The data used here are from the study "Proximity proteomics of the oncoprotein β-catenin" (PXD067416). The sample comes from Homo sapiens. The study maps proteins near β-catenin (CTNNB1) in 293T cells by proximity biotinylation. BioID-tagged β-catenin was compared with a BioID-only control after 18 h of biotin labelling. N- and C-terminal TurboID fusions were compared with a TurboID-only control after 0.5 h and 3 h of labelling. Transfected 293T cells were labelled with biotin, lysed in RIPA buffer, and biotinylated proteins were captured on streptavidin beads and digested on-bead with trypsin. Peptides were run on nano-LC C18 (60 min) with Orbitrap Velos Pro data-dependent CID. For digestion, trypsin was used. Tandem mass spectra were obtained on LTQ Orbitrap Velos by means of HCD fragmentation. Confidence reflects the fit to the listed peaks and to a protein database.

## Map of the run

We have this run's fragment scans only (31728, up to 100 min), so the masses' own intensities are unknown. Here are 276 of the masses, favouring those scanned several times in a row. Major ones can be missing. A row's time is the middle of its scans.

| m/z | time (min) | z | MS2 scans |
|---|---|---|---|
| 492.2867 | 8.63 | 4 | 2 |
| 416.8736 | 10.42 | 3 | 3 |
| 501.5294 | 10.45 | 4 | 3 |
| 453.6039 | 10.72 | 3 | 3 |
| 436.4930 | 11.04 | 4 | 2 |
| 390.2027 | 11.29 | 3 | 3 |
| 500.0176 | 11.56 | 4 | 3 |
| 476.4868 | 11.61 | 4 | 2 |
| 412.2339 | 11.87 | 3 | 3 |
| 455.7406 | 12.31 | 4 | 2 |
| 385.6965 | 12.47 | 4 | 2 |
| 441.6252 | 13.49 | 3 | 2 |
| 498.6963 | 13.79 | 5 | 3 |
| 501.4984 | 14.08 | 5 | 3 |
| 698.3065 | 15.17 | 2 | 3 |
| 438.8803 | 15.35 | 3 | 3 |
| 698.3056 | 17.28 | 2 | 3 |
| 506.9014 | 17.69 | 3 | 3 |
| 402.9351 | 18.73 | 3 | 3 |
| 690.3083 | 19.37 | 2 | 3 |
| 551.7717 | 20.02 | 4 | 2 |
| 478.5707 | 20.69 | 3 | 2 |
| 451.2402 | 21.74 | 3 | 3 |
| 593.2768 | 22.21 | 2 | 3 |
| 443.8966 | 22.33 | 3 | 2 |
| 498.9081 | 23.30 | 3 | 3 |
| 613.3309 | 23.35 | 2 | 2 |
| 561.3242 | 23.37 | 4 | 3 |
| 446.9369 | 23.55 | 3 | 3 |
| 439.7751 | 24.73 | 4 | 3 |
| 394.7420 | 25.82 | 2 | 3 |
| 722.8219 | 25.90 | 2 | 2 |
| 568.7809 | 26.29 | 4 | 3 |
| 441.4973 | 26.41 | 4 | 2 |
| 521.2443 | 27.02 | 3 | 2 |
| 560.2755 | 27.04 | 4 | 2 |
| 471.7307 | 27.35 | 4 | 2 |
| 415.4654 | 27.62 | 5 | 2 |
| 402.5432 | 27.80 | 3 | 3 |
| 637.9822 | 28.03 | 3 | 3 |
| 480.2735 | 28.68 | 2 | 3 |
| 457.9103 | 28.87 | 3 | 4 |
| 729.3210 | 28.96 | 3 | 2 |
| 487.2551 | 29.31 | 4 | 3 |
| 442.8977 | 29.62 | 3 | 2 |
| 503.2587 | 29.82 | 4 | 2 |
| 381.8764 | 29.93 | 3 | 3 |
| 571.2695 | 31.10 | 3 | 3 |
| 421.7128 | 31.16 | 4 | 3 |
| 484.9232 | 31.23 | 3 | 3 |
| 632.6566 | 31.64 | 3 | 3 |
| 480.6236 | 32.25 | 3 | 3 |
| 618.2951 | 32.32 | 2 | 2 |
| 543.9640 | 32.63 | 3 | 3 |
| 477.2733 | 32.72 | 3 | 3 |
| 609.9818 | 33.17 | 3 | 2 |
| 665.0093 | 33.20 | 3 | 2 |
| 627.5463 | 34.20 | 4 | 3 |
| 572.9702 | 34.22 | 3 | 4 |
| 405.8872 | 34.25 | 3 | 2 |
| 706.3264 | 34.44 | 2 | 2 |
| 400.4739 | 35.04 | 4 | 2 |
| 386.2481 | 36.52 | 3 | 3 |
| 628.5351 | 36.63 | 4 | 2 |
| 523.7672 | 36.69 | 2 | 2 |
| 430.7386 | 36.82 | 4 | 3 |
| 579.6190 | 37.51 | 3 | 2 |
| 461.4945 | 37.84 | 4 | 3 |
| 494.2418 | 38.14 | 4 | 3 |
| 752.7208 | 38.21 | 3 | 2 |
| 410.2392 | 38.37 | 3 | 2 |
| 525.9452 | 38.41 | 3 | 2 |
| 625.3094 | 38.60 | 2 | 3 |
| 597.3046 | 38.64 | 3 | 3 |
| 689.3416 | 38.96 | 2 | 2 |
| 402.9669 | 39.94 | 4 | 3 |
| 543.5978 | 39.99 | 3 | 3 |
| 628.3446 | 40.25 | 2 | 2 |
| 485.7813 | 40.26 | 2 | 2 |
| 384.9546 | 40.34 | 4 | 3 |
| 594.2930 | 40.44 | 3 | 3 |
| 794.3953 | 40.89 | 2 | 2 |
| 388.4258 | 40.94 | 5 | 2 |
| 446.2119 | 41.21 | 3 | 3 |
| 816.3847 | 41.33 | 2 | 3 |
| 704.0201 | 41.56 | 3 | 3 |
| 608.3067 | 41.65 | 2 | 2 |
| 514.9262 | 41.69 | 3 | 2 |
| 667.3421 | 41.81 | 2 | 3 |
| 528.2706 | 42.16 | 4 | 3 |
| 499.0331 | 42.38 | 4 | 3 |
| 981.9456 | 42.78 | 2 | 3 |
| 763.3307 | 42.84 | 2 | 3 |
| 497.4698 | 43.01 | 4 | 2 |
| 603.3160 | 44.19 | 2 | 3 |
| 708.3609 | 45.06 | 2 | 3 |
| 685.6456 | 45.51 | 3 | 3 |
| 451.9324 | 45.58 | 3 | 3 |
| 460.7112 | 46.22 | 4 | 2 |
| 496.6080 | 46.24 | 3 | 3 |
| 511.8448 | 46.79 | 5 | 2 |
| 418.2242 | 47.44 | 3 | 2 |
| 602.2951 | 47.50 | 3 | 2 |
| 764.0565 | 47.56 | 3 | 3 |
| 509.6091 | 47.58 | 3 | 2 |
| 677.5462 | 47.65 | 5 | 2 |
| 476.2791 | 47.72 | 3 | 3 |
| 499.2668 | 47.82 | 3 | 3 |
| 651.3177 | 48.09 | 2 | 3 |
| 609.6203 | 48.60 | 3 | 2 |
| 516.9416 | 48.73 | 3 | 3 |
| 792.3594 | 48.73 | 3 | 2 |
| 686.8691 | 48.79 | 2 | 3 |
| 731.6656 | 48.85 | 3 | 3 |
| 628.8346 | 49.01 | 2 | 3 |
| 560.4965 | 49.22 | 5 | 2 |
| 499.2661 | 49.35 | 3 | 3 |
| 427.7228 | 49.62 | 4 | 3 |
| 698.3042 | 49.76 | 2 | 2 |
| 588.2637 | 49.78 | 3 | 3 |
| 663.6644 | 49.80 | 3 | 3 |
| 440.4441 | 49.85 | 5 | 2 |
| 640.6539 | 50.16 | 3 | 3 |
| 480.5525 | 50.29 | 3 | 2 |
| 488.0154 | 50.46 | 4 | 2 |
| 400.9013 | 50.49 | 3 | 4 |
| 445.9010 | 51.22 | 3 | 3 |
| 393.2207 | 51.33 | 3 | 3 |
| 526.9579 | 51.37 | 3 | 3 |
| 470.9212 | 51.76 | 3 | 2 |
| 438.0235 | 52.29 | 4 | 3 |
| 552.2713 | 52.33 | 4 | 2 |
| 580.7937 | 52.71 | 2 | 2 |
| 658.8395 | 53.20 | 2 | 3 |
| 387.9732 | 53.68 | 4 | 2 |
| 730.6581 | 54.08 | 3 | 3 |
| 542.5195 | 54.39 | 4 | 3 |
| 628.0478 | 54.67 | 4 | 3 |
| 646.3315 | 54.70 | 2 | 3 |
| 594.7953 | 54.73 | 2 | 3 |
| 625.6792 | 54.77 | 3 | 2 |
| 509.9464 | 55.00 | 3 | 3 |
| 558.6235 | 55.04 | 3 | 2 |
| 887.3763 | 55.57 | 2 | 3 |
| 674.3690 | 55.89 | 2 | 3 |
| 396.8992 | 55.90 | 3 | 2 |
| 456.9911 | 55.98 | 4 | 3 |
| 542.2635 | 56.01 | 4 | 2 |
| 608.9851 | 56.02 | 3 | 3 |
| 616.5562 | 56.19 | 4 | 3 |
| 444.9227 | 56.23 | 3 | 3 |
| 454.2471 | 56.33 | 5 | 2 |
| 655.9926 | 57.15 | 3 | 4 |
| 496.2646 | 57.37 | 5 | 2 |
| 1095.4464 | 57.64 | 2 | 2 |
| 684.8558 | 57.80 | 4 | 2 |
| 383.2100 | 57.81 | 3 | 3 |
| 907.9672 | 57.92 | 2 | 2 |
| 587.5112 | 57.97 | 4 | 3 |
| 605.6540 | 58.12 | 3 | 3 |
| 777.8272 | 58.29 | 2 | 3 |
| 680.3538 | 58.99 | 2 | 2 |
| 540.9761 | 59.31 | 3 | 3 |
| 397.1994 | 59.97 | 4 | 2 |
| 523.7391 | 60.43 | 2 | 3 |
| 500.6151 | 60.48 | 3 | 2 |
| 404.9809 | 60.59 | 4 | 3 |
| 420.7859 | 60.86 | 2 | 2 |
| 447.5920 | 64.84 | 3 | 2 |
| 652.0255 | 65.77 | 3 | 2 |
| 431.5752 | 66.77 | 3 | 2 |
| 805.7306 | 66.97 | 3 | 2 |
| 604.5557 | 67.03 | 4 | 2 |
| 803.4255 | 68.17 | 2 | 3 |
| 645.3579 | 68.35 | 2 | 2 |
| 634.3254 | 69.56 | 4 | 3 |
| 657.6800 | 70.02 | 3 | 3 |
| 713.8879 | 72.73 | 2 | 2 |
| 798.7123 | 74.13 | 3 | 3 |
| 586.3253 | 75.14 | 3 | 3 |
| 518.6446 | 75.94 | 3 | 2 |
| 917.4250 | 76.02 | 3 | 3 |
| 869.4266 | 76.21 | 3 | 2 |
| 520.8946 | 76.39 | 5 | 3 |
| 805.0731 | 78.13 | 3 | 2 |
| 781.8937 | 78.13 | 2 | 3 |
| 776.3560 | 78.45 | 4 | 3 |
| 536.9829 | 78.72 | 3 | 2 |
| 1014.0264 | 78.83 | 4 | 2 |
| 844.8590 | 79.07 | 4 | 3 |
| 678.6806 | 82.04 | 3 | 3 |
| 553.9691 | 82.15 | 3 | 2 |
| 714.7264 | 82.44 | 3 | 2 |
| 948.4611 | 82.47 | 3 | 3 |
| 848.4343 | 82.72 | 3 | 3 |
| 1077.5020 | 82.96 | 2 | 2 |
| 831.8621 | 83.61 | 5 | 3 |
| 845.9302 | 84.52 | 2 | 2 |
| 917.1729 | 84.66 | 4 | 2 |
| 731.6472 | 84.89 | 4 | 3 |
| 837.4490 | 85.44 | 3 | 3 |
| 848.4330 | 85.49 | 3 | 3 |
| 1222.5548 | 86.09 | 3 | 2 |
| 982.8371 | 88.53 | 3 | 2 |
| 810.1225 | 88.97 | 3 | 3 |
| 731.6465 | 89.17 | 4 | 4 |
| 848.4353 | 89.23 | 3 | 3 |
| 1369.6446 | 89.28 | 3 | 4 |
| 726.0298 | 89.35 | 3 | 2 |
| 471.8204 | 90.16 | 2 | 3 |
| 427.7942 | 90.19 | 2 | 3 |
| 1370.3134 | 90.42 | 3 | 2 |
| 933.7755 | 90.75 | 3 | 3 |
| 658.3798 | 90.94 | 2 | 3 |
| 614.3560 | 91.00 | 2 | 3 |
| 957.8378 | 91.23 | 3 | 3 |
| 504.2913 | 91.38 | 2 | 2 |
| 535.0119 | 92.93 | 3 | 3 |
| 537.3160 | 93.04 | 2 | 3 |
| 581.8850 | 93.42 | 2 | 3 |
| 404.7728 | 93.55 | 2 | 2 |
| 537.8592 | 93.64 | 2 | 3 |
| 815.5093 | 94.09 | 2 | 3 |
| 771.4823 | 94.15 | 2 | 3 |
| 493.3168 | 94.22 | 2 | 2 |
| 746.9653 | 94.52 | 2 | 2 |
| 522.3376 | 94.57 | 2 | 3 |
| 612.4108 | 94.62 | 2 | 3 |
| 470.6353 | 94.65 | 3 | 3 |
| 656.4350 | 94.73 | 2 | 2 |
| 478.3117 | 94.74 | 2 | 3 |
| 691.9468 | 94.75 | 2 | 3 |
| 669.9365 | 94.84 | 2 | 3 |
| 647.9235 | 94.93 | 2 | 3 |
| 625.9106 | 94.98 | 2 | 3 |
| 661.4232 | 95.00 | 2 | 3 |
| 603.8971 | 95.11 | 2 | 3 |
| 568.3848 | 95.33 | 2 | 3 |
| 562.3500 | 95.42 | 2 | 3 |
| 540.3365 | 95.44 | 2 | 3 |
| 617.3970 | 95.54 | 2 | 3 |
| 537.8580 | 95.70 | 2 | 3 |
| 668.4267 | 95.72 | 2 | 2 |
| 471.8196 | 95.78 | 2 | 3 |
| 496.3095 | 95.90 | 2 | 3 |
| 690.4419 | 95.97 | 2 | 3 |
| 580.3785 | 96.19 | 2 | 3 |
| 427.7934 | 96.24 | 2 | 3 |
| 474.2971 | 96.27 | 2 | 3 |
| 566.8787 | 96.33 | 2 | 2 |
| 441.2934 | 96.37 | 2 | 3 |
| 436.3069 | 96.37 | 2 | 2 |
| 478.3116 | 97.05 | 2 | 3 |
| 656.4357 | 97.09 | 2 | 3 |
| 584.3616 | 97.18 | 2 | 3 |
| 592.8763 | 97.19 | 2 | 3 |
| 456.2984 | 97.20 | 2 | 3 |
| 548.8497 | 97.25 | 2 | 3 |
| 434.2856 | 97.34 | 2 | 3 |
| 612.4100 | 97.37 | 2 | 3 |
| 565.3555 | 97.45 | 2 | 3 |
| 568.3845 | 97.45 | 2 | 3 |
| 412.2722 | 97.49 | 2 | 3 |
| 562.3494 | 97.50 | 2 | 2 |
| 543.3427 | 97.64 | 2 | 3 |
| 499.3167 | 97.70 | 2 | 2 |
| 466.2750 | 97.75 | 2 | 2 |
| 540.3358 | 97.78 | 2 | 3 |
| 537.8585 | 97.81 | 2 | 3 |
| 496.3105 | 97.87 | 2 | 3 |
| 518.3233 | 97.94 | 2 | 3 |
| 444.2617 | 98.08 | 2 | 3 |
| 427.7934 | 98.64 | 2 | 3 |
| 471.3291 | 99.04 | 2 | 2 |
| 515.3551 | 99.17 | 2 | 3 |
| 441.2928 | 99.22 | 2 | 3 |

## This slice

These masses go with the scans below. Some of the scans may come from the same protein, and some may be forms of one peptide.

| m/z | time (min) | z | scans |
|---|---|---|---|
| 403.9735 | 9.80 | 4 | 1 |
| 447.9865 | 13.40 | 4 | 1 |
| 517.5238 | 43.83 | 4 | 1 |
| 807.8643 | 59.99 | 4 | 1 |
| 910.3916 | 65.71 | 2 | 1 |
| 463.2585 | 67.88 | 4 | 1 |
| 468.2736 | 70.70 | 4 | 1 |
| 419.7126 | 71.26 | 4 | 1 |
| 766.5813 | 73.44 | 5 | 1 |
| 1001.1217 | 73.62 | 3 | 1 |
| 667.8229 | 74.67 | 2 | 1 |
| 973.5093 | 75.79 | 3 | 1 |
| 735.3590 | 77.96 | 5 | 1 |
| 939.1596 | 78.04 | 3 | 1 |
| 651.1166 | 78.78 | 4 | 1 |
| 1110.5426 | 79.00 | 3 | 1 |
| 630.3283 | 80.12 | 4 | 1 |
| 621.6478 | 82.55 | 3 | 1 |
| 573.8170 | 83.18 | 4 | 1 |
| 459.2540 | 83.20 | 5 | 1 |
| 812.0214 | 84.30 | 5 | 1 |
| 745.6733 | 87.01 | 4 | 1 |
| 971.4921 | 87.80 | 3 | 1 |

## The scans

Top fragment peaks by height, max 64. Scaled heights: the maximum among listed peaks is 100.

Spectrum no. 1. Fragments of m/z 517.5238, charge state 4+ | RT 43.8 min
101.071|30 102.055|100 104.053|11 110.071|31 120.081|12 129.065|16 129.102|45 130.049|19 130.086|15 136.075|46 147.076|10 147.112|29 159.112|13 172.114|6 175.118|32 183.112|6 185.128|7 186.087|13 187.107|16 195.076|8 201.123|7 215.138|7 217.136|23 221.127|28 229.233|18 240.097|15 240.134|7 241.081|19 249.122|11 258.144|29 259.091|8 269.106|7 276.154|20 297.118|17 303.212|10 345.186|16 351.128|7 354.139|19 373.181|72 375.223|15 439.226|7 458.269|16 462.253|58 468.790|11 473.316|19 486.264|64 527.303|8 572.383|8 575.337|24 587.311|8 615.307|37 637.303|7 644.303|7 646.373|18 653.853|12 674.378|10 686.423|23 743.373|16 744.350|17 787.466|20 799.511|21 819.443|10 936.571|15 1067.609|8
Matches:
- RSELEEQQMHLNVGLRK, near certain
Protein: Cytoplasmic dynein 1 heavy chain 1 (DYNC1H1, Q14204)
Assignments: immonium Q = 101.071 | immonium E = 102.055 | immonium M = 104.053 | immonium H = 110.071 | y1-H2O = 129.102 | y1-NH3 = 130.086 | y1 = 147.112 | y2 = 303.212 | a3 = 345.186 | b3 = 373.181 | a4 = 458.269 | y8 2+ = 468.790 | y4 = 473.316 | b4 = 486.264 | y5 = 572.383 | a5 = 587.311 | b5 = 615.307 | y11-NH3 2+ = 653.853 | y6 = 686.423 | b6 = 744.350 | y7 = 799.511 | y8 = 936.571 | y9 = 1067.609

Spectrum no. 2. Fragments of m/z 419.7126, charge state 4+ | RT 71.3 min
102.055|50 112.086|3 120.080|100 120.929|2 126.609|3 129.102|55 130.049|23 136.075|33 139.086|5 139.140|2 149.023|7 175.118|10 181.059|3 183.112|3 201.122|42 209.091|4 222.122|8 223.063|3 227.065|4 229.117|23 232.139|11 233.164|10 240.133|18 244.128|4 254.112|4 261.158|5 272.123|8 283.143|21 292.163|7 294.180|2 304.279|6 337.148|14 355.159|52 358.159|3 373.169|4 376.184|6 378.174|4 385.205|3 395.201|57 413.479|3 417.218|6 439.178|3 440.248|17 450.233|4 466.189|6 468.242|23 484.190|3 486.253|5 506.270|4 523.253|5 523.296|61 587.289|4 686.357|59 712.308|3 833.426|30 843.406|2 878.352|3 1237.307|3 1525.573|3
Matches:
- EKDLEDLFYKYGR, near certain
Protein: Serine/arginine-rich splicing factor 9 (SRSF9, Q13242)
Assignments: a1 = 102.055 | immonium R-NH3 = 112.086 | immonium F = 120.080 | immonium Y = 136.075 | y1 = 175.118 | internal-DL-CO = 201.122 | internal-DL = 229.117 | y2 = 232.139 | internal-LF-CO = 233.164 | b2-H2O = 240.133 | internal-KD = 244.128 | internal-LF = 261.158 | internal-YK = 292.163 | b3-H2O = 355.159 | internal-DLE = 358.159 | b3 = 373.169 | internal-DLF = 376.184 | y3-NH3 = 378.174 | y3 = 395.201 | y6 2+ = 417.218 | b4-H2O = 468.242 | b4 = 486.253 | y4-NH3 = 506.270 | y4 = 523.296 | y5 = 686.357 | b6-H2O = 712.308 | y6 = 833.426 | b7 = 843.406

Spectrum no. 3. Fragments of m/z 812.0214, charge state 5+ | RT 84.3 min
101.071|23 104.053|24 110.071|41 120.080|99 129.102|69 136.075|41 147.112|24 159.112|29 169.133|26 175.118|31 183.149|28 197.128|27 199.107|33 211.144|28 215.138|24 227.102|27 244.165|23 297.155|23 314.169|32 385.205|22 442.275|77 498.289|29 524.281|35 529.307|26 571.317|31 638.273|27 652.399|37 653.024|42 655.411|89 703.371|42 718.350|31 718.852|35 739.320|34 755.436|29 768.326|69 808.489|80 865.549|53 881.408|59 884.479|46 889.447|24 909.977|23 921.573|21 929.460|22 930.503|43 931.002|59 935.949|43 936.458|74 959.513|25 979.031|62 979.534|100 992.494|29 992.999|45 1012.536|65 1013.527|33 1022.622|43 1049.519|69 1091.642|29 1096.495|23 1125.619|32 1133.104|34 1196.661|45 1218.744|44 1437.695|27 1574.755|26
Matches:
- REDYFGITNLVEHPAQLNPPVDNDTPVTLGVYLTKK at M+2, likely
- REDYFGITNLVEHPAQLNPPVDN(+0.98)DTPVTLGVYLTKK at M+1, long shot
Protein: U4/U6 small nuclear ribonucleoprotein Prp3 (PRPF3, O43395)
Assignments for the first candidate: immonium Q = 101.071 | immonium H = 110.071 | immonium F = 120.080 | y1-H2O = 129.102 | immonium Y = 136.075 | y1 = 147.112 | internal-PAQ = 297.155 | internal-PAQLN = 524.281 | internal-PPVDND = 638.273 | y5 = 652.399 | y18 3+ = 653.024 | b6 = 768.326 | y7 = 808.489 | b7 = 881.408 | y8 = 921.573 | y17 2+ = 930.503 | y17 2+ 13C = 931.002 | b16 2+ = 935.949 | b16 2+ 13C = 936.458 | y18 2+ = 979.031 | y18 2+ 13C = 979.534 | b17 2+ = 992.494 | b17 2+ 13C = 992.999 | y9 = 1022.622 | b18 2+ = 1049.519 | b9 = 1096.495 | y11 = 1218.744 | b12 = 1437.695 | b13 = 1574.755

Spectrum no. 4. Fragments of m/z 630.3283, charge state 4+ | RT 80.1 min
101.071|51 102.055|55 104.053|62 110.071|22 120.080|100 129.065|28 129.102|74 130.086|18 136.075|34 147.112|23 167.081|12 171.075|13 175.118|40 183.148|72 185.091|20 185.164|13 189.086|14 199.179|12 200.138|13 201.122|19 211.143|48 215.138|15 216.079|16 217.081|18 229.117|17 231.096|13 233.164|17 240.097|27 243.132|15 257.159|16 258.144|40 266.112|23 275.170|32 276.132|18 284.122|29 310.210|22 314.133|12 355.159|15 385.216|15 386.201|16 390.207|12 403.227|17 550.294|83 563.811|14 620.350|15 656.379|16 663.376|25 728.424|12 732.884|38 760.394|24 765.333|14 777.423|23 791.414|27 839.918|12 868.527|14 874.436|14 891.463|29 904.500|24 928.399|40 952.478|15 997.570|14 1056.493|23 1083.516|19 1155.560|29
Matches:
- RLSNGKLVEEIEQMNNLFQQK, near certain
Protein: Apoptosis-stimulating of p53 protein 2 (TP53BP2, Q13625)
Assignments: immonium Q = 101.071 | immonium E = 102.055 | immonium M = 104.053 | immonium F = 120.080 | y1-H2O = 129.102 | y1-NH3 = 130.086 | y1 = 147.112 | b7 3+ = 257.159 | y2-NH3 = 258.144 | y2 = 275.170 | y3-H2O = 385.216 | y3-NH3 = 386.201 | y3 = 403.227 | y4 = 550.294 | b10 2+ = 563.811 | b11 2+ = 620.350 | b6 = 656.379 | y5 = 663.376 | y6-NH3 = 760.394 | y6 = 777.423 | b8 = 868.527 | y7-NH3 = 874.436 | y7 = 891.463 | b9 = 997.570

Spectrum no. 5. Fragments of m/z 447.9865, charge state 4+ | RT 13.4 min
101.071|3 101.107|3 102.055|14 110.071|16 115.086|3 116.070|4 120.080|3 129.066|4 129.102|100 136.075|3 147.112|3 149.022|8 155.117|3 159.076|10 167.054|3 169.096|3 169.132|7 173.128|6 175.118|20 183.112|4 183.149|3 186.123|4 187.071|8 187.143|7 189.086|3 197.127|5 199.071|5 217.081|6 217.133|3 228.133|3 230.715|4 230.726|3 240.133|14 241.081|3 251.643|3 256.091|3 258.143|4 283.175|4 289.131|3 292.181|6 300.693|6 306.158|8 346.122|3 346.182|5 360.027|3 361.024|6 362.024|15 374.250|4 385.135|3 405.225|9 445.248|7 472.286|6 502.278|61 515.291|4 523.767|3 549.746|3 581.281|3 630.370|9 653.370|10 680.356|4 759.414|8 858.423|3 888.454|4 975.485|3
Matches:
- KGKNSIDASEEKPVMR, near certain
Protein: Lymphoid-specific helicase (HELLS, Q9NRZ9)
Assignments: a1 = 101.107 | immonium E = 102.055 | b2-NH3 = 169.096 | y1 = 175.118 | b2 = 186.123 | y4 2+ = 251.643 | y2-NH3 = 289.131 | y2 = 306.158 | internal-SEE = 346.122 | y3 = 405.225 | y4 = 502.278 | b5 = 515.291 | y9 2+ = 523.767 | y10 2+ = 581.281 | y5 = 630.370 | y6 = 759.414 | y7 = 888.454 | y8 = 975.485

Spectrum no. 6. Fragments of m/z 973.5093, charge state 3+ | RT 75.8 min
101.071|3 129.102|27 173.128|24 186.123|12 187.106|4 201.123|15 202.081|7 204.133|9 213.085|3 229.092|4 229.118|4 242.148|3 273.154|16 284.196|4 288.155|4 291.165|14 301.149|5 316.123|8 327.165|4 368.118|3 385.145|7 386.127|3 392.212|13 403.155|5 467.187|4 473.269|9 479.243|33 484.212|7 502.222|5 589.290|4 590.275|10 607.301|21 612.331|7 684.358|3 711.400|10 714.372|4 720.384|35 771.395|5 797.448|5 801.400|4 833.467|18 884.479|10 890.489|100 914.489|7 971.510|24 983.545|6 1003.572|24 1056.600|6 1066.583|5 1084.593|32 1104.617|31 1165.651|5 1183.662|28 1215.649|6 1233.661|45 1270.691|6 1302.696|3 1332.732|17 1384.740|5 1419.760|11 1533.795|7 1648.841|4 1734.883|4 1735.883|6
Matches:
- SLSGKPSGSLGIVSNNSVETIGLLQSTSGK at M+1, toss-up
- SLSGKPSGSLGIVSN(+0.98)NSVETIGLLQSTSGK, long shot
- SLSGKPSGSLGIVSNN(+0.98)SVETIGLLQSTSGK, long shot
Protein: Zinc finger protein 281 (ZNF281, Q9Y2X9)
Assignments for the first candidate: immonium Q = 101.071 | y1-H2O = 129.102 | a2 = 173.128 | y2-H2O = 186.123 | y2-NH3 = 187.106 | b2 = 201.123 | internal-SN = 202.081 | y2 = 204.133 | internal-NN = 229.092 | internal-VE = 229.118 | internal-LQ = 242.148 | y3-H2O = 273.154 | internal-LGI = 284.196 | b3 = 288.155 | y3 = 291.165 | internal-VSN = 301.149 | internal-SNN = 316.123 | b4-H2O = 327.165 | y4 = 392.212 | internal-SNNS = 403.155 | b5 = 473.269 | y5 = 479.243 | y6-H2O = 589.290 | y6-NH3 = 590.275 | y6 = 607.301 | b15-NH3 2+ = 684.358 | b8 = 714.372 | y7 = 720.384 | b9 = 801.400 | y8 = 833.467 | y9 = 890.489 | b10 = 914.489 | b11 = 971.510 | y10 = 1003.572 | a12 = 1056.600 | b12-H2O = 1066.583 | b12 = 1084.593 | y11 = 1104.617 | b13-H2O = 1165.651 | b13 = 1183.662 | y12-H2O = 1215.649 | y12 = 1233.661 | b14 = 1270.691 | y13 = 1332.732 | b15 = 1384.740 | y14 = 1419.760 | y15 = 1533.795 | y17 = 1734.883 | y17 13C = 1735.883

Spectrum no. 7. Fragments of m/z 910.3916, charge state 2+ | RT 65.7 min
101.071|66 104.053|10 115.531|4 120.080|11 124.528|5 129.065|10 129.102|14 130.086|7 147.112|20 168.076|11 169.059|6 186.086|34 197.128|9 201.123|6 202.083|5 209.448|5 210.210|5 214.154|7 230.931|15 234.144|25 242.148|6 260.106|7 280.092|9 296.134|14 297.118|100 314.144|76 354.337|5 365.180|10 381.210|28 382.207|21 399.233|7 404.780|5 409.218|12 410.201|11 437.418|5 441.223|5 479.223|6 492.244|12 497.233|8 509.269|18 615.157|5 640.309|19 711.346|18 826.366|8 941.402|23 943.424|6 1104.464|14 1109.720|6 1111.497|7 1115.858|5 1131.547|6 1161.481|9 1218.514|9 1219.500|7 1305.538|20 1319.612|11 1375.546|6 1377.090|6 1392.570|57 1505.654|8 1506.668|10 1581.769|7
Matches:
- QGQISSNYDDAMQFSK at M+1, very likely
Protein: Zinc finger protein 281 (ZNF281, Q9Y2X9)
Assignments: a1 = 101.071 | immonium M = 104.053 | immonium F = 120.080 | y1-H2O = 129.102 | y1-NH3 = 130.086 | y1 = 147.112 | b2-H2O = 168.076 | b2-NH3 = 169.059 | b2 = 186.086 | internal-IS = 201.123 | internal-SN = 202.083 | internal-QI-CO = 214.154 | y2 = 234.144 | internal-QI = 242.148 | internal-MQ = 260.106 | b3-H2O = 296.134 | b3-NH3 = 297.118 | b3 = 314.144 | y3 = 381.210 | b4-H2O = 409.218 | b4-NH3 = 410.201 | y4-NH3 = 492.244 | b5-NH3 = 497.233 | y4 = 509.269 | y5 = 640.309 | y6 = 711.346 | y7 = 826.366 | y8 = 941.402 | y9 = 1104.464 | b11-H2O = 1161.481 | y10 = 1218.514 | y10 13C = 1219.500 | y11 = 1305.538 | y12-NH3 = 1375.546 | y12 = 1392.570 | y13 = 1505.654 | y13 13C = 1506.668

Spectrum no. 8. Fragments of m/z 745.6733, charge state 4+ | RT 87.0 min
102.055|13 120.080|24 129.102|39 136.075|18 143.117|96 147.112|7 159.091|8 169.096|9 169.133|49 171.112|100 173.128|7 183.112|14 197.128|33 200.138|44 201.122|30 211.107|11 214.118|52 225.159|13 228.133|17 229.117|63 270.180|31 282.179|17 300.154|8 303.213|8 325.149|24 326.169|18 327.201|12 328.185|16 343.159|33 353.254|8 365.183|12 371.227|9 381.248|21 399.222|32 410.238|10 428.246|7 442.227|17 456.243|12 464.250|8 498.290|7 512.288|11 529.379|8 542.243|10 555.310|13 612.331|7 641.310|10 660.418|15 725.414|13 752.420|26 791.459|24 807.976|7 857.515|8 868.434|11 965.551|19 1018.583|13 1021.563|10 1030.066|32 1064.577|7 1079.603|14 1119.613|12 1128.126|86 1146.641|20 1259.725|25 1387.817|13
Matches:
- AVVEVNIPVESEVNLKLQNIMMLLRK, near certain
Protein: Lymphoid-specific helicase (HELLS, Q9NRZ9)
Assignments: immonium E = 102.055 | y1-H2O = 129.102 | a2 = 143.117 | y1 = 147.112 | internal-PV-CO = 169.133 | b2 = 171.112 | internal-PV = 197.128 | y3-NH3 2+ = 200.138 | internal-VE-CO = 201.122 | internal-VE-H2O = 211.107 | internal-VN = 214.118 | internal-NI = 228.133 | internal-VE = 229.117 | b3 = 270.180 | y2 = 303.213 | internal-EVN-H2O = 325.149 | internal-PVE = 326.169 | internal-VNI = 327.201 | internal-VVE = 328.185 | internal-EVN = 343.159 | a4 = 371.227 | b4 = 399.222 | internal-VEVN = 442.227 | internal-EVNI = 456.243 | b5 = 498.290 | y4 = 529.379 | internal-PVESE = 542.243 | b6 = 612.331 | internal-PVESEV = 641.310 | y5 = 660.418 | b7 = 725.414 | y19 3+ = 752.420 | y6 = 791.459 | y13 2+ = 807.976 | y14 2+ = 857.515 | y16 2+ = 965.551 | y8 = 1018.583 | y17-NH3 2+ = 1021.563 | y17 2+ = 1030.066 | y18 2+ = 1079.603 | y19 2+ = 1128.126 | y9 = 1146.641 | y10 = 1259.725 | y11 = 1387.817

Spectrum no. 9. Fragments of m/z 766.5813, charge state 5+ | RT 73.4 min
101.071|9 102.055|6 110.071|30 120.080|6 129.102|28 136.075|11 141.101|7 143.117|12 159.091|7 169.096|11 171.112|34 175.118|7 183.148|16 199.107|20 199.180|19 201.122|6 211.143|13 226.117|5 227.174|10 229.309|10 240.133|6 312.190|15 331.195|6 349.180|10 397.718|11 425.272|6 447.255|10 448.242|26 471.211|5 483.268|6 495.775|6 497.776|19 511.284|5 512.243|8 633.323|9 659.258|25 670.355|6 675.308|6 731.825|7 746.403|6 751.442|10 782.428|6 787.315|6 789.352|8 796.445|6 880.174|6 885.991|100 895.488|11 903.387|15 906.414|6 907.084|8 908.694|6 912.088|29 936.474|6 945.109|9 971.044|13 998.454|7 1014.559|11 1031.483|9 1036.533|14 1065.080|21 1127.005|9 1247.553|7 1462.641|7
Matches:
- TPIIWFHVVPAANKEQYEQLSQSEKNNYYSSR at M+2, very likely
- TPIIWFHVVPAAN(+0.98)KEQYEQLSQSEKNNYYSSR at M+1, long shot
Protein: Partitioning defective 3 homolog (PARD3, Q8TEW0)
Assignments for the first candidate: immonium Q = 101.071 | immonium E = 102.055 | immonium H = 110.071 | immonium F = 120.080 | immonium Y = 136.075 | internal-PA-CO = 141.101 | immonium W = 159.091 | internal-PA = 169.096 | a2 = 171.112 | y1 = 175.118 | internal-PI-CO = 183.148 | b2 = 199.107 | internal-II-CO = 199.180 | internal-LS = 201.122 | internal-PI = 211.143 | internal-II = 227.174 | internal-PAA = 240.133 | b3 = 312.190 | y3 = 349.180 | b4 = 425.272 | b7 2+ = 448.242 | internal-WFH = 471.211 | internal-FHVV = 483.268 | b8 2+ = 497.776 | y4 = 512.243 | y5 = 675.308 | y12 2+ = 731.825 | y6 = 789.352 | b7 = 895.488 | y7 = 903.387 | y23 3+ = 912.088 | y24 3+ = 945.109 | y16 2+ = 998.454 | y8 = 1031.483 | y18 2+ = 1127.005 | y10 = 1247.553 | y12 = 1462.641

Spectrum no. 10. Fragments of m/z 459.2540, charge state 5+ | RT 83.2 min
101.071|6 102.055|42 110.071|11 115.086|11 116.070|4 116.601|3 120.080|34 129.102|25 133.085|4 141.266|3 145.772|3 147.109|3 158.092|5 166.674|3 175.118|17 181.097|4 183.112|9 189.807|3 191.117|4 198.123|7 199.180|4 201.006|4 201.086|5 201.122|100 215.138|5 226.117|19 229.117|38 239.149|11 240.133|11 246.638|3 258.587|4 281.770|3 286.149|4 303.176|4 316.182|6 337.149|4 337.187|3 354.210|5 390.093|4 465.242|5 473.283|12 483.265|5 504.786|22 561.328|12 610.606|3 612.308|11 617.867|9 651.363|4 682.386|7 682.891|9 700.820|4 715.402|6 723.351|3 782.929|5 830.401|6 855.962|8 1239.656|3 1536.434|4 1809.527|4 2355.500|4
Matches:
- VEPQKFAEELIHRLEAVQR, near certain
Protein: Axin-1 (AXIN1, O15169)
Assignments: immonium Q = 101.071 | immonium E = 102.055 | immonium H = 110.071 | immonium F = 120.080 | y1-NH3 = 158.092 | y1 = 175.118 | internal-PQ-CO = 198.123 | internal-AE = 201.086 | a2 = 201.122 | internal-PQ = 226.117 | b2 = 229.117 | y2-NH3 = 286.149 | y2 = 303.176 | internal-PQK = 354.210 | b8 2+ = 465.242 | y4 = 473.283 | y8 2+ = 504.786 | y9 2+ = 561.328 | y10 2+ = 617.867 | y11 2+ = 682.386 | y11 2+ 13C = 682.891 | y6 = 715.402 | y14 2+ = 855.962

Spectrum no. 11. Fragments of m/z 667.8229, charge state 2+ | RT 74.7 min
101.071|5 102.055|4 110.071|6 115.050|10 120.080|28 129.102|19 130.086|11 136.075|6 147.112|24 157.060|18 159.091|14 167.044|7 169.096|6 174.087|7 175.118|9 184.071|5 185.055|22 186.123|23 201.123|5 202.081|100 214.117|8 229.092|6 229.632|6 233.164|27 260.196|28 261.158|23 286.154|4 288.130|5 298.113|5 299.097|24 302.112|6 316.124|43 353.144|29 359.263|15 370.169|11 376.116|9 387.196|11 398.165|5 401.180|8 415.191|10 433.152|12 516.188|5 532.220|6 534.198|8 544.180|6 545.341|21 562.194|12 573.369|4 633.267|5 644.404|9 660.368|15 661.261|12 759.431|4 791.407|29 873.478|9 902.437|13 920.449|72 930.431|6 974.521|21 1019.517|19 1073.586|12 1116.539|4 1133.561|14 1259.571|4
Matches:
- SNNVEMDWVLK, near certain
Protein: Heterogeneous nuclear ribonucleoprotein H (HNRNPH1, P31943)
Assignments: immonium E = 102.055 | y1-H2O = 129.102 | y1-NH3 = 130.086 | y1 = 147.112 | immonium W = 159.091 | a2 = 174.087 | b2-H2O = 184.071 | b2-NH3 = 185.055 | internal-NV-CO = 186.123 | b2 = 202.081 | internal-NV = 214.117 | internal-NN = 229.092 | y2 = 260.196 | internal-WV = 286.154 | a3 = 288.130 | b3-H2O = 298.113 | b3-NH3 = 299.097 | internal-DW = 302.112 | b3 = 316.124 | y3 = 359.263 | internal-EMD = 376.116 | a4 = 387.196 | b4-NH3 = 398.165 | internal-DWV = 401.180 | b4 = 415.191 | internal-MDW = 433.152 | internal-MDWV = 532.220 | y4 = 545.341 | internal-EMDW = 562.194 | y5 = 660.368 | y6 = 791.407 | y7-H2O = 902.437 | y7 = 920.449 | y8 = 1019.517 | y9-NH3 = 1116.539 | y9 = 1133.561

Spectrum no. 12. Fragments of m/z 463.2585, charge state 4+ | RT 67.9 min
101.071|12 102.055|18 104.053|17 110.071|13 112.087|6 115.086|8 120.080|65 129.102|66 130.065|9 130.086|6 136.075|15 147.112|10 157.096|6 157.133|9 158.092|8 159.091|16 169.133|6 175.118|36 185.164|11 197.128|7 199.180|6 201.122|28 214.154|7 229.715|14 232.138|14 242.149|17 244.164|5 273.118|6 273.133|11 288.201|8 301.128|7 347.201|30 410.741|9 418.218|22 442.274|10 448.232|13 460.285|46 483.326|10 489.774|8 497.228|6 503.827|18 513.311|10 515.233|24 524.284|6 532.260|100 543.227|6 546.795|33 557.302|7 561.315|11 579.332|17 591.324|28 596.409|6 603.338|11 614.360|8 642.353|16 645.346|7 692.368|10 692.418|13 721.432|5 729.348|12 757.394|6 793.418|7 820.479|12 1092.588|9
Matches:
- ARTLHLQTGNLLNWGR, near certain
Protein: Glutamate--cysteine ligase regulatory subunit (GCLM, P48507)
Assignments: immonium Q = 101.071 | immonium H = 110.071 | immonium R-NH3 = 112.087 | y1-NH3 = 158.092 | immonium W = 159.091 | y1 = 175.118 | y2 = 232.138 | internal-TGN = 273.118 | b7 2+ = 410.741 | y3 = 418.218 | b4 = 442.274 | b9 2+ = 489.774 | y4-NH3 = 515.233 | y4 = 532.260 | b10 2+ = 546.795 | b5 = 579.332 | b11 2+ = 603.338 | y5 = 645.346 | b6 = 692.418 | b7 = 820.479 | b10 = 1092.588

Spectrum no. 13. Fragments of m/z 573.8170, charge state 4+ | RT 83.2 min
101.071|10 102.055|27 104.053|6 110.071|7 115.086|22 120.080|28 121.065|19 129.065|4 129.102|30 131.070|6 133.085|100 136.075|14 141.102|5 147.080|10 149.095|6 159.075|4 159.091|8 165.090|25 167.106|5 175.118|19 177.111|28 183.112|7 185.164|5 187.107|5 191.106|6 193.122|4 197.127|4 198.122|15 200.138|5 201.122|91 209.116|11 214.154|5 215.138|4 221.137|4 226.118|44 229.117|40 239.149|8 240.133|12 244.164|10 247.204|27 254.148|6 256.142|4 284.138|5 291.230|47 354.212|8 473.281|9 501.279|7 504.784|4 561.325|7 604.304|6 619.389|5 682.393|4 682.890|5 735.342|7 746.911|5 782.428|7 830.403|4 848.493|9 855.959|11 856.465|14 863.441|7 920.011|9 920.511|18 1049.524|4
Same neutral mass as scan 10, in a different charge state and at about the same time. The peaks in common include scan 10's b2, y1, y4, y8 2+, y9 2+, y11 2+ and y14 2+.
Matches:
- VEPQKFAEELIHRLEAVQR, near certain
Protein: Axin-1 (AXIN1, O15169)
Assignments: immonium Q = 101.071 | immonium E = 102.055 | immonium H = 110.071 | immonium F = 120.080 | y1 = 175.118 | a2 = 201.122 | b2 = 229.117 | internal-PQK = 354.212 | y4 = 473.281 | internal-PQKF = 501.279 | y8 2+ = 504.784 | y9 2+ = 561.325 | y11 2+ = 682.393 | y11 2+ 13C = 682.890 | y12 2+ = 746.911 | y13 2+ = 782.428 | y14 2+ = 855.959 | y14 2+ 13C = 856.465 | y15 2+ = 920.011 | y15 2+ 13C = 920.511

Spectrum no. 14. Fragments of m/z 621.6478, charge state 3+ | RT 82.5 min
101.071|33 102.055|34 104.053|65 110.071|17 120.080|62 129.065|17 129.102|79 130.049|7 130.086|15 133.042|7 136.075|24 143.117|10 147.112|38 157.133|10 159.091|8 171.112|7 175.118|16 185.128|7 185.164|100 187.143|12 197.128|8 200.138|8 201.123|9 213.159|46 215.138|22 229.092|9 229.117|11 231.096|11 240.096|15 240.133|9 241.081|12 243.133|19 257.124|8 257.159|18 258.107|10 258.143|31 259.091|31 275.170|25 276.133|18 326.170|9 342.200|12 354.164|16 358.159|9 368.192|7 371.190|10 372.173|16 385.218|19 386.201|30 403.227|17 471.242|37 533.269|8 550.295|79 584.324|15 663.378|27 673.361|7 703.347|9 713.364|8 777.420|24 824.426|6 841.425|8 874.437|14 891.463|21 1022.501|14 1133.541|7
Relative to scan 4, this peptide measures about 655.36 Da lighter. Shared peaks include that scan's y1, y2, y3, y4, y5, y6 and y7. Shifted by that mass: that scan's b8 to 213.159 (b2 here), b9 to 342.200 (b3 here).
Matches:
- LVEEIEQMNNLFQQK, near certain
Protein: Apoptosis-stimulating of p53 protein 2 (TP53BP2, Q13625)
Assignments: immonium Q = 101.071 | immonium E = 102.055 | immonium M = 104.053 | immonium F = 120.080 | y1-H2O = 129.102 | y1-NH3 = 130.086 | y1 = 147.112 | a2 = 185.164 | internal-VE-CO = 201.123 | b2 = 213.159 | internal-EI-CO = 215.138 | internal-NN = 229.092 | internal-VE = 229.117 | internal-EE-CO = 231.096 | internal-EQ-H2O = 240.096 | internal-EE-H2O = 241.081 | internal-EI = 243.133 | internal-QQ = 257.124 | y2-H2O = 257.159 | internal-EQ = 258.107 | y2-NH3 = 258.143 | internal-EE = 259.091 | y2 = 275.170 | internal-FQ = 276.133 | b3 = 342.200 | internal-EEI-H2O = 354.164 | internal-VEE = 358.159 | internal-IEQ = 371.190 | internal-EEI = 372.173 | y3-H2O = 385.218 | y3-NH3 = 386.201 | y3 = 403.227 | b4 = 471.242 | y4-NH3 = 533.269 | y4 = 550.295 | b5 = 584.324 | y5 = 663.378 | b6 = 713.364 | y6 = 777.420 | b7 = 841.425 | y7-NH3 = 874.437 | y7 = 891.463 | y8 = 1022.501 | y9-NH3 = 1133.541

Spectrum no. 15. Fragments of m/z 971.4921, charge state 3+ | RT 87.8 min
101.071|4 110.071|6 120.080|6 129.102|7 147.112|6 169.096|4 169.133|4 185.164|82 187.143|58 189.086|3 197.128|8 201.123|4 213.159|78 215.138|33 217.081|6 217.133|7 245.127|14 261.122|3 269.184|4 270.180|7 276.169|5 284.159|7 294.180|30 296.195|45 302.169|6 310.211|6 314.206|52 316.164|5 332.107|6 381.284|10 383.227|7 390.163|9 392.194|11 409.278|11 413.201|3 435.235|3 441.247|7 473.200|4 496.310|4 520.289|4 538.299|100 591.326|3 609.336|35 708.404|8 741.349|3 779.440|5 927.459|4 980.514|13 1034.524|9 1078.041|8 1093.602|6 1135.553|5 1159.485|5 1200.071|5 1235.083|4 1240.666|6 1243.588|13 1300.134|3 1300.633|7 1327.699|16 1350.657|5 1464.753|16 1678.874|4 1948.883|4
Matches:
- VLTLSEDSPYETLHSFISNAVAPFFK, near certain
Protein: Cytoplasmic dynein 1 heavy chain 1 (DYNC1H1, Q14204)
Assignments: immonium H = 110.071 | immonium F = 120.080 | y1-H2O = 129.102 | y1 = 147.112 | internal-AP = 169.096 | a2 = 185.164 | internal-LT-CO = 187.143 | internal-SE-CO = 189.086 | internal-LT-H2O = 197.128 | internal-LS = 201.123 | b2 = 213.159 | internal-LT = 215.138 | internal-SE = 217.081 | internal-PF-CO = 217.133 | internal-PF = 245.127 | internal-PY = 261.122 | y2-H2O = 276.169 | internal-TLS-H2O = 284.159 | y2 = 294.180 | b3-H2O = 296.195 | internal-TLS = 302.169 | b3 = 314.206 | internal-APF = 316.164 | internal-SED = 332.107 | internal-PYE = 390.163 | internal-PFF = 392.194 | b4-H2O = 409.278 | y3 = 441.247 | b5-H2O = 496.310 | y4-H2O = 520.289 | y4 = 538.299 | y5 = 609.336 | y6 = 708.404 | internal-PYETLH = 741.349 | y7 = 779.440 | y9 = 980.514 | y18 2+ = 1034.524 | y19 2+ = 1078.041 | y10 = 1093.602 | y20 2+ = 1135.553 | y21 2+ = 1200.071 | y22-NH3 2+ = 1235.083 | y11 = 1240.666 | y22 2+ = 1243.588 | y23 2+ = 1300.134 | y23 2+ 13C = 1300.633 | y12 = 1327.699 | y24 2+ = 1350.657 | y13 = 1464.753 | y15 = 1678.874

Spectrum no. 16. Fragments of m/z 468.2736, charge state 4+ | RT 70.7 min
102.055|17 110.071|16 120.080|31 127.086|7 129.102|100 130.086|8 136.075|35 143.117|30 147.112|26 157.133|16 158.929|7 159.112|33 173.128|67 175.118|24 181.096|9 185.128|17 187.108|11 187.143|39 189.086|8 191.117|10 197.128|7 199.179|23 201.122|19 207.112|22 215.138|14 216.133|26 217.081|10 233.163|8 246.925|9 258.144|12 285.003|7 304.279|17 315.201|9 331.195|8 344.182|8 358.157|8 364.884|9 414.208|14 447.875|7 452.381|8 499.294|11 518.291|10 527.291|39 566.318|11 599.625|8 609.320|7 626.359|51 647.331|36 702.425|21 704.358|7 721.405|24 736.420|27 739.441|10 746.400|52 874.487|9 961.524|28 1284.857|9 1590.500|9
Matches:
- QRELVLAVSKVEELTR, near certain
Protein: Apoptosis-stimulating of p53 protein 2 (TP53BP2, Q13625)
Assignments: immonium E = 102.055 | y1 = 175.118 | internal-AVS = 258.144 | internal-VSK = 315.201 | internal-ELT = 344.182 | internal-VEE = 358.157 | b3 = 414.208 | a4 = 499.294 | y4 = 518.291 | b4 = 527.291 | y10 2+ = 566.318 | b5 = 626.359 | y5 = 647.331 | b6 = 739.441 | y6 = 746.400 | y7 = 874.487 | y8 = 961.524

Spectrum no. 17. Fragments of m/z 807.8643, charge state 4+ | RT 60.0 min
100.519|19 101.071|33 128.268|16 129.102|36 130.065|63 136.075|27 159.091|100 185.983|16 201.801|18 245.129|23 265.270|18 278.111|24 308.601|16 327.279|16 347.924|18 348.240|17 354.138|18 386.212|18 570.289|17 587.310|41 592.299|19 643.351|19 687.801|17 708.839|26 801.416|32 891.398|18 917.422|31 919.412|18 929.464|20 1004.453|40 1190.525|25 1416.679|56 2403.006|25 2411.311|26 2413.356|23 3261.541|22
Matches:
- KNASSVSQDSWEQN(+0.98)YSPGEGFQSAKENPR, likely
- KNASSVSQDSWEQNYSPGEGFQSAKENPR at M+1, long shot
Protein: Partitioning defective 3 homolog (PARD3, Q8TEW0)
Assignments for the first candidate: immonium Q = 101.071 | immonium Y = 136.075 | immonium W = 159.091 | y3 = 386.212 | b6-NH3 = 570.289 | b6 = 587.310 | y5 = 643.351 | y13 2+ = 708.839 | y7 = 801.416 | y16 2+ = 891.398 | b9 = 917.422 | y8 = 929.464 | b10 = 1004.453 | b11 = 1190.525 | y13 = 1416.679

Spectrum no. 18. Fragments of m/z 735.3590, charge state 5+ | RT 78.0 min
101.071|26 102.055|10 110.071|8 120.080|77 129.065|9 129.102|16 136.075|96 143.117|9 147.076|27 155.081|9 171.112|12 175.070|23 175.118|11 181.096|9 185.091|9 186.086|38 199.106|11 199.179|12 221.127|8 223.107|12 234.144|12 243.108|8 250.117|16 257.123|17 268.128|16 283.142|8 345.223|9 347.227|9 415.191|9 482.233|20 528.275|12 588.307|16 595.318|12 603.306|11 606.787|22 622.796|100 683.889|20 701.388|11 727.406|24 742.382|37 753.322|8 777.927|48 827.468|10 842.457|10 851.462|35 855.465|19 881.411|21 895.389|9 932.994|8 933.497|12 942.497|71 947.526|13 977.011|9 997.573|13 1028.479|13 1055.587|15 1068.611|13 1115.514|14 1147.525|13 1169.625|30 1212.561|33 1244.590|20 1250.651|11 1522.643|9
Matches:
- SSGGSGGGPLSHFYSGSPTSYFTSGLQAGLKQSHLSK at M+1, very likely
Protein: Isoform 2 of Ribonucleoprotein PTB-binding 1 (RAVER1, Q8IY67-2)
Assignments: immonium Q = 101.071 | immonium H = 110.071 | immonium F = 120.080 | y1-H2O = 129.102 | immonium Y = 136.075 | a2 = 147.076 | b2 = 175.070 | y2 = 234.144 | internal-QAG = 257.123 | y3 = 347.227 | y13 2+ = 683.889 | y14 2+ = 727.406 | y15 2+ = 777.927 | y7 = 827.468 | y16-H2O 2+ = 842.457 | y16 2+ = 851.462 | b20-H2O 2+ = 895.389 | y17 2+ = 932.994 | y17 2+ 13C = 933.497 | y9 = 997.573 | y10 = 1068.611 | b17 = 1522.643

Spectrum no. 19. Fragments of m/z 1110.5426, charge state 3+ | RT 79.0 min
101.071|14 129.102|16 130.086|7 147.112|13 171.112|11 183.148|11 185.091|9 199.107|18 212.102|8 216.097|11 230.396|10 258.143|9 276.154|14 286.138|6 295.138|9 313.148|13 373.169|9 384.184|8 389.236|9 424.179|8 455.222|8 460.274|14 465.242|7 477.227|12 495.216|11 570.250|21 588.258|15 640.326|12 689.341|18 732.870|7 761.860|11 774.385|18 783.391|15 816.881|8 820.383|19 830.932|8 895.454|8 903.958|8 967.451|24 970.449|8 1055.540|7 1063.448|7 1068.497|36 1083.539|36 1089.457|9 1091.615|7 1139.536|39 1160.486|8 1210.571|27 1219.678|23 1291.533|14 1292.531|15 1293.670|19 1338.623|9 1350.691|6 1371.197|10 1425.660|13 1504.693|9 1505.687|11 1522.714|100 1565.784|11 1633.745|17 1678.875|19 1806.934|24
Matches:
- TPSSSQPERLPIGNTIQPSQAATFMNDAIEK at M+1, very likely
Protein: U4/U6 small nuclear ribonucleoprotein Prp3 (PRPF3, O43395)
Assignments: immonium Q = 101.071 | y1-H2O = 129.102 | y1-NH3 = 130.086 | y1 = 147.112 | a2 = 171.112 | internal-PS = 185.091 | b2 = 199.107 | internal-SQ = 216.097 | a3 = 258.143 | y2 = 276.154 | b3 = 286.138 | internal-SQP-H2O = 295.138 | internal-SQP = 313.148 | b4 = 373.169 | internal-PSQA = 384.184 | y3 = 389.236 | internal-PSQAA = 455.222 | y4 = 460.274 | b6-H2O = 570.250 | b6 = 588.258 | y6 = 689.341 | b14 2+ = 732.870 | y14 2+ = 761.860 | b15-H2O 2+ = 774.385 | b15 2+ = 783.391 | y15-H2O 2+ = 816.881 | y7 = 820.383 | b16-H2O 2+ = 830.932 | b17-NH3 2+ = 895.454 | b17 2+ = 903.958 | y8 = 967.451 | b9 = 970.449 | a10 = 1055.540 | y9 = 1068.497 | b10 = 1083.539 | y10 = 1139.536 | y11 = 1210.571 | b12 = 1293.670 | y12 = 1338.623 | b13 = 1350.691 | y25 2+ = 1371.197 | y13 = 1425.660 | y14-H2O = 1504.693 | y14-NH3 = 1505.687 | y14 = 1522.714 | b15 = 1565.784 | y15-NH3 = 1633.745 | b16 = 1678.875 | b17 = 1806.934

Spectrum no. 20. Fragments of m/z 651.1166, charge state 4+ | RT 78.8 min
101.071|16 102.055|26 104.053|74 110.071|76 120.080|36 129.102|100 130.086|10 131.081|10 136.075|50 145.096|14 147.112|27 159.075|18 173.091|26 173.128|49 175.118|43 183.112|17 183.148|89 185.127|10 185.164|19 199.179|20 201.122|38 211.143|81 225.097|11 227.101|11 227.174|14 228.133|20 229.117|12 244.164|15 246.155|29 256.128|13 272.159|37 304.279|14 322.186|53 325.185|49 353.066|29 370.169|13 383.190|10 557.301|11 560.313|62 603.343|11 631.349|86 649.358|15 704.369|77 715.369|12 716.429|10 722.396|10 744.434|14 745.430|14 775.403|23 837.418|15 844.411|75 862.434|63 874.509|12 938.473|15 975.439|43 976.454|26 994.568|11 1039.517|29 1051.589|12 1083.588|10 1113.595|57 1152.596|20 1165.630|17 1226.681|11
Matches:
- IPLNPYLNLHSLLPASNLAGKEAR, very likely
Protein: Isoform 2 of Ribonucleoprotein PTB-binding 1 (RAVER1, Q8IY67-2)
Assignments: immonium E = 102.055 | immonium H = 110.071 | immonium Y = 136.075 | y1 = 175.118 | a2 = 183.148 | b2 = 211.143 | y2 = 246.155 | internal-PAS = 256.128 | internal-PLN = 325.185 | internal-PASN = 370.169 | y11 2+ = 557.301 | y5 = 560.313 | y6 = 631.349 | y7 = 744.434 | y11 = 1113.595 | y12 = 1226.681

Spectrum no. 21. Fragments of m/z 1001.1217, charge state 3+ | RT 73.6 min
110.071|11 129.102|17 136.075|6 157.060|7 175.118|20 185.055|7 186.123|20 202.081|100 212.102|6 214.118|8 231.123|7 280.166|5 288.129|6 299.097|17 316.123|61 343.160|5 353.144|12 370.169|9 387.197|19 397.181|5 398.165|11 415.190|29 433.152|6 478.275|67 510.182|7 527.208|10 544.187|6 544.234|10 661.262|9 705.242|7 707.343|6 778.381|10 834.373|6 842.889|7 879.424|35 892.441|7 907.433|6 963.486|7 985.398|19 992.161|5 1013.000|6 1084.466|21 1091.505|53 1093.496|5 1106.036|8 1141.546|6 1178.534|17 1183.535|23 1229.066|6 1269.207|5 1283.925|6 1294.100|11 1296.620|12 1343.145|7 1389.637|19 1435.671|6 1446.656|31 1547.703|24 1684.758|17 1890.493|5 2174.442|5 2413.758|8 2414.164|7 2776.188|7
Matches:
- SNNVEMDWVLKHTGPNSPDTANDGFVR at M+1, very likely
Protein: Heterogeneous nuclear ribonucleoprotein H (HNRNPH1, P31943)
Assignments: immonium H = 110.071 | y1 = 175.118 | b2-NH3 = 185.055 | internal-NV-CO = 186.123 | b2 = 202.081 | internal-PN = 212.102 | internal-NV = 214.118 | a3 = 288.129 | b3-NH3 = 299.097 | b3 = 316.123 | internal-NVE = 343.160 | internal-TGPN = 370.169 | a4 = 387.197 | b4-H2O = 397.181 | b4-NH3 = 398.165 | b4 = 415.190 | internal-MDW = 433.152 | y4 = 478.275 | b5-NH3 = 527.208 | b5 = 544.234 | y6 = 707.343 | y7 = 778.381 | y16-NH3 2+ = 834.373 | y16 2+ = 842.889 | y8 = 879.424 | y19 2+ = 1013.000 | y10 = 1091.505 | y20 2+ = 1106.036 | y11 = 1178.534 | y22 2+ = 1229.066 | y24 2+ = 1343.145 | y13 = 1389.637 | b12-H2O = 1435.671 | y14 = 1446.656 | y15 = 1547.703 | y16 = 1684.758

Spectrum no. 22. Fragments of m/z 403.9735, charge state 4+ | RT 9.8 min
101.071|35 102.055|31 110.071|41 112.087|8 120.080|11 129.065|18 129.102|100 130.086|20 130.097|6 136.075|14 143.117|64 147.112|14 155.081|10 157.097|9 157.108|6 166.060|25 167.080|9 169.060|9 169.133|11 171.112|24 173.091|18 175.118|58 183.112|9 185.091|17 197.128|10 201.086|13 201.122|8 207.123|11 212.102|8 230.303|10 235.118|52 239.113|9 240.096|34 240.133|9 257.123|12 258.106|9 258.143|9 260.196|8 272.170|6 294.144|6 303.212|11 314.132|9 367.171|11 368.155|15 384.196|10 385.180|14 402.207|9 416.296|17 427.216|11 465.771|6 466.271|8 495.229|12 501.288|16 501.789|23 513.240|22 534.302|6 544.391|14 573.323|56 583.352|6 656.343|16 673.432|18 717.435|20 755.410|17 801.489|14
Matches:
- QQQQVAEQEKLKR, near certain
Protein: Apoptosis-stimulating of p53 protein 2 (TP53BP2, Q13625)
Assignments: a1 = 101.071 | immonium E = 102.055 | immonium R-NH3 = 112.087 | y1-H2O = 157.108 | y1 = 175.118 | b2-H2O = 239.113 | b2-NH3 = 240.096 | b2 = 257.123 | y2 = 303.212 | b3-H2O = 367.171 | b3-NH3 = 368.155 | b3 = 385.180 | y3 = 416.296 | y7 2+ = 465.771 | b4-H2O = 495.229 | y8 2+ = 501.288 | b4 = 513.240 | y4 = 544.391 | y5 = 673.432 | y6 = 801.489

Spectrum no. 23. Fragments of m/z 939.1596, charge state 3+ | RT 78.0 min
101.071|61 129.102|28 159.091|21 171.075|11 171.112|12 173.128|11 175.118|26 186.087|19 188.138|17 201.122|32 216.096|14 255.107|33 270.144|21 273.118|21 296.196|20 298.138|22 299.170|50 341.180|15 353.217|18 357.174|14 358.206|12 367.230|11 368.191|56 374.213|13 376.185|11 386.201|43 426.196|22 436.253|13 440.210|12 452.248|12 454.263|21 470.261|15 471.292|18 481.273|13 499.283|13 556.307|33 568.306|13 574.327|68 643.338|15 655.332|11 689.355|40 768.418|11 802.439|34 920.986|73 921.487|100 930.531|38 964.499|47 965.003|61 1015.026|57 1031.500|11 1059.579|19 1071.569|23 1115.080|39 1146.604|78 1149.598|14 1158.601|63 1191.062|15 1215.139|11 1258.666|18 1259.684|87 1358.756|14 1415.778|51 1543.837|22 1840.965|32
Matches:
- IGQSLSSLTSPAEQGVLSEKIDSLQAR at M+1, very likely
Protein: Isoform 2 of Microtubule-actin cross-linking factor 1, isoforms 1/2/3/4/5 (MACF1, Q9UPN3-2) (or a close relative)
Assignments: immonium Q = 101.071 | b2 = 171.112 | internal-SL-CO = 173.128 | y1 = 175.118 | internal-GQ = 186.087 | internal-SL = 201.122 | internal-QS = 216.096 | internal-GQS-H2O = 255.107 | internal-GQS = 273.118 | internal-PAE = 298.138 | b3 = 299.170 | internal-TSPA = 357.174 | a4 = 358.206 | b4-H2O = 368.191 | y3 = 374.213 | b4 = 386.201 | internal-PAEQ = 426.196 | a5 = 471.292 | b5-H2O = 481.273 | b5 = 499.283 | b6-H2O = 568.306 | y5 = 574.327 | b7-H2O = 655.332 | y6 = 689.355 | b8-H2O = 768.418 | y7 = 802.439 | y17 2+ = 920.986 | y17 2+ 13C = 921.487 | y8 = 930.531 | y18 2+ = 964.499 | y18 2+ 13C = 965.003 | y19 2+ = 1015.026 | y9 = 1059.579 | b11 = 1071.569 | y21 2+ = 1115.080 | y10 = 1146.604 | y22-H2O 2+ = 1149.598 | y22 2+ = 1158.601 | y23 2+ = 1215.139 | y24 2+ = 1258.666 | y11 = 1259.684 | y12 = 1358.756 | y13 = 1415.778 | y14 = 1543.837 | y17 = 1840.965

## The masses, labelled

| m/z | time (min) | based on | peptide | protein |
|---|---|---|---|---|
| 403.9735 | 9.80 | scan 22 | QQQQVAEQEKLKR | TP53BP2 |
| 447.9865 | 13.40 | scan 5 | KGKNSIDASEEKPVMR | HELLS |
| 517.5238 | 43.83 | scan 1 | RSELEEQQMHLNVGLRK | DYNC1H1 |
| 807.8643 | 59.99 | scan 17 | KNASSVSQDSWEQN(+0.98)YSPGEGFQSAKENPR (uncertain) | PARD3 |
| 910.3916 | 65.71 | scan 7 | QGQISSNYDDAMQFSK at M+1 | ZNF281 |
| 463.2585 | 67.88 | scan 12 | ARTLHLQTGNLLNWGR | GCLM |
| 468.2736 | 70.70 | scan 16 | QRELVLAVSKVEELTR | TP53BP2 |
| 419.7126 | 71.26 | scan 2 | EKDLEDLFYKYGR | SRSF9 |
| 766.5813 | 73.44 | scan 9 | TPIIWFHVVPAANKEQYEQLSQSEKNNYYSSR at M+2 | PARD3 |
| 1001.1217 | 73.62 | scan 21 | SNNVEMDWVLKHTGPNSPDTANDGFVR at M+1 | HNRNPH1 |
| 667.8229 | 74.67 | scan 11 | SNNVEMDWVLK | HNRNPH1 |
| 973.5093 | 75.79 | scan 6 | SLSGKPSGSLGIVSNNSVETIGLLQSTSGK at M+1 (modification uncertain) | ZNF281 |
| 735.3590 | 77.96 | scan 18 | SSGGSGGGPLSHFYSGSPTSYFTSGLQAGLKQSHLSK at M+1 | RAVER1 |
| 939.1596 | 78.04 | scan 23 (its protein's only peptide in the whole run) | IGQSLSSLTSPAEQGVLSEKIDSLQAR at M+1 | MACF1 (or a close relative) (rests on one peptide) |
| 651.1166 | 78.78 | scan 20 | IPLNPYLNLHSLLPASNLAGKEAR | RAVER1 |
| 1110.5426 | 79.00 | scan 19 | TPSSSQPERLPIGNTIQPSQAATFMNDAIEK at M+1 | PRPF3 |
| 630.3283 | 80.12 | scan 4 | RLSNGKLVEEIEQMNNLFQQK | TP53BP2 |
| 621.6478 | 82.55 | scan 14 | LVEEIEQMNNLFQQK | TP53BP2 |
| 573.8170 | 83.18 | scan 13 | VEPQKFAEELIHRLEAVQR | AXIN1 |
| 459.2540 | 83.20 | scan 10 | VEPQKFAEELIHRLEAVQR | AXIN1 |
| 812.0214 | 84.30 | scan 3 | REDYFGITNLVEHPAQLNPPVDNDTPVTLGVYLTKK at M+2 (uncertain) | PRPF3 |
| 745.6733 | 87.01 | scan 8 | AVVEVNIPVESEVNLKLQNIMMLLRK | HELLS |
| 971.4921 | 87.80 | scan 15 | VLTLSEDSPYETLHSFISNAVAPFFK | DYNC1H1 |

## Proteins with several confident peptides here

- Scans 1 and 15: 2 peptides of Cytoplasmic dynein 1 heavy chain 1 (DYNC1H1, Q14204). These scans cover residues 137-162 and 3191-3207 of its 4646 residues.
- Scans 3 and 19: 2 peptides of U4/U6 small nuclear ribonucleoprotein Prp3 (PRPF3, O43395). These scans cover residues 172-202 and 408-443 of its 683 residues.
- Scans 4, 14, 16 and 22: 4 peptides of Apoptosis-stimulating of p53 protein 2 (TP53BP2, Q13625). These scans cover residues 166-178 and 204-240 of its 1128 residues.
- Scans 5 and 8: 2 peptides of Lymphoid-specific helicase (HELLS, Q9NRZ9). These scans cover residues 111-126 and 544-569 of its 838 residues.
- Scans 6 and 7: 2 peptides of Zinc finger protein 281 (ZNF281, Q9Y2X9). These scans cover residues 494-539 of its 895 residues.
- Scans 9 and 17: 2 peptides of Partitioning defective 3 homolog (PARD3, Q8TEW0). These scans cover residues 350-381 and 1230-1258 of its 1356 residues.
- Scans 11 and 21: 2 peptides of Heterogeneous nuclear ribonucleoprotein H (HNRNPH1, P31943). These scans cover residues 88-114 of its 449 residues.
- Scans 18 and 20: 2 peptides of Isoform 2 of Ribonucleoprotein PTB-binding 1 (RAVER1, Q8IY67-2). These scans cover residues 504-527 and 627-663 of its 739 residues.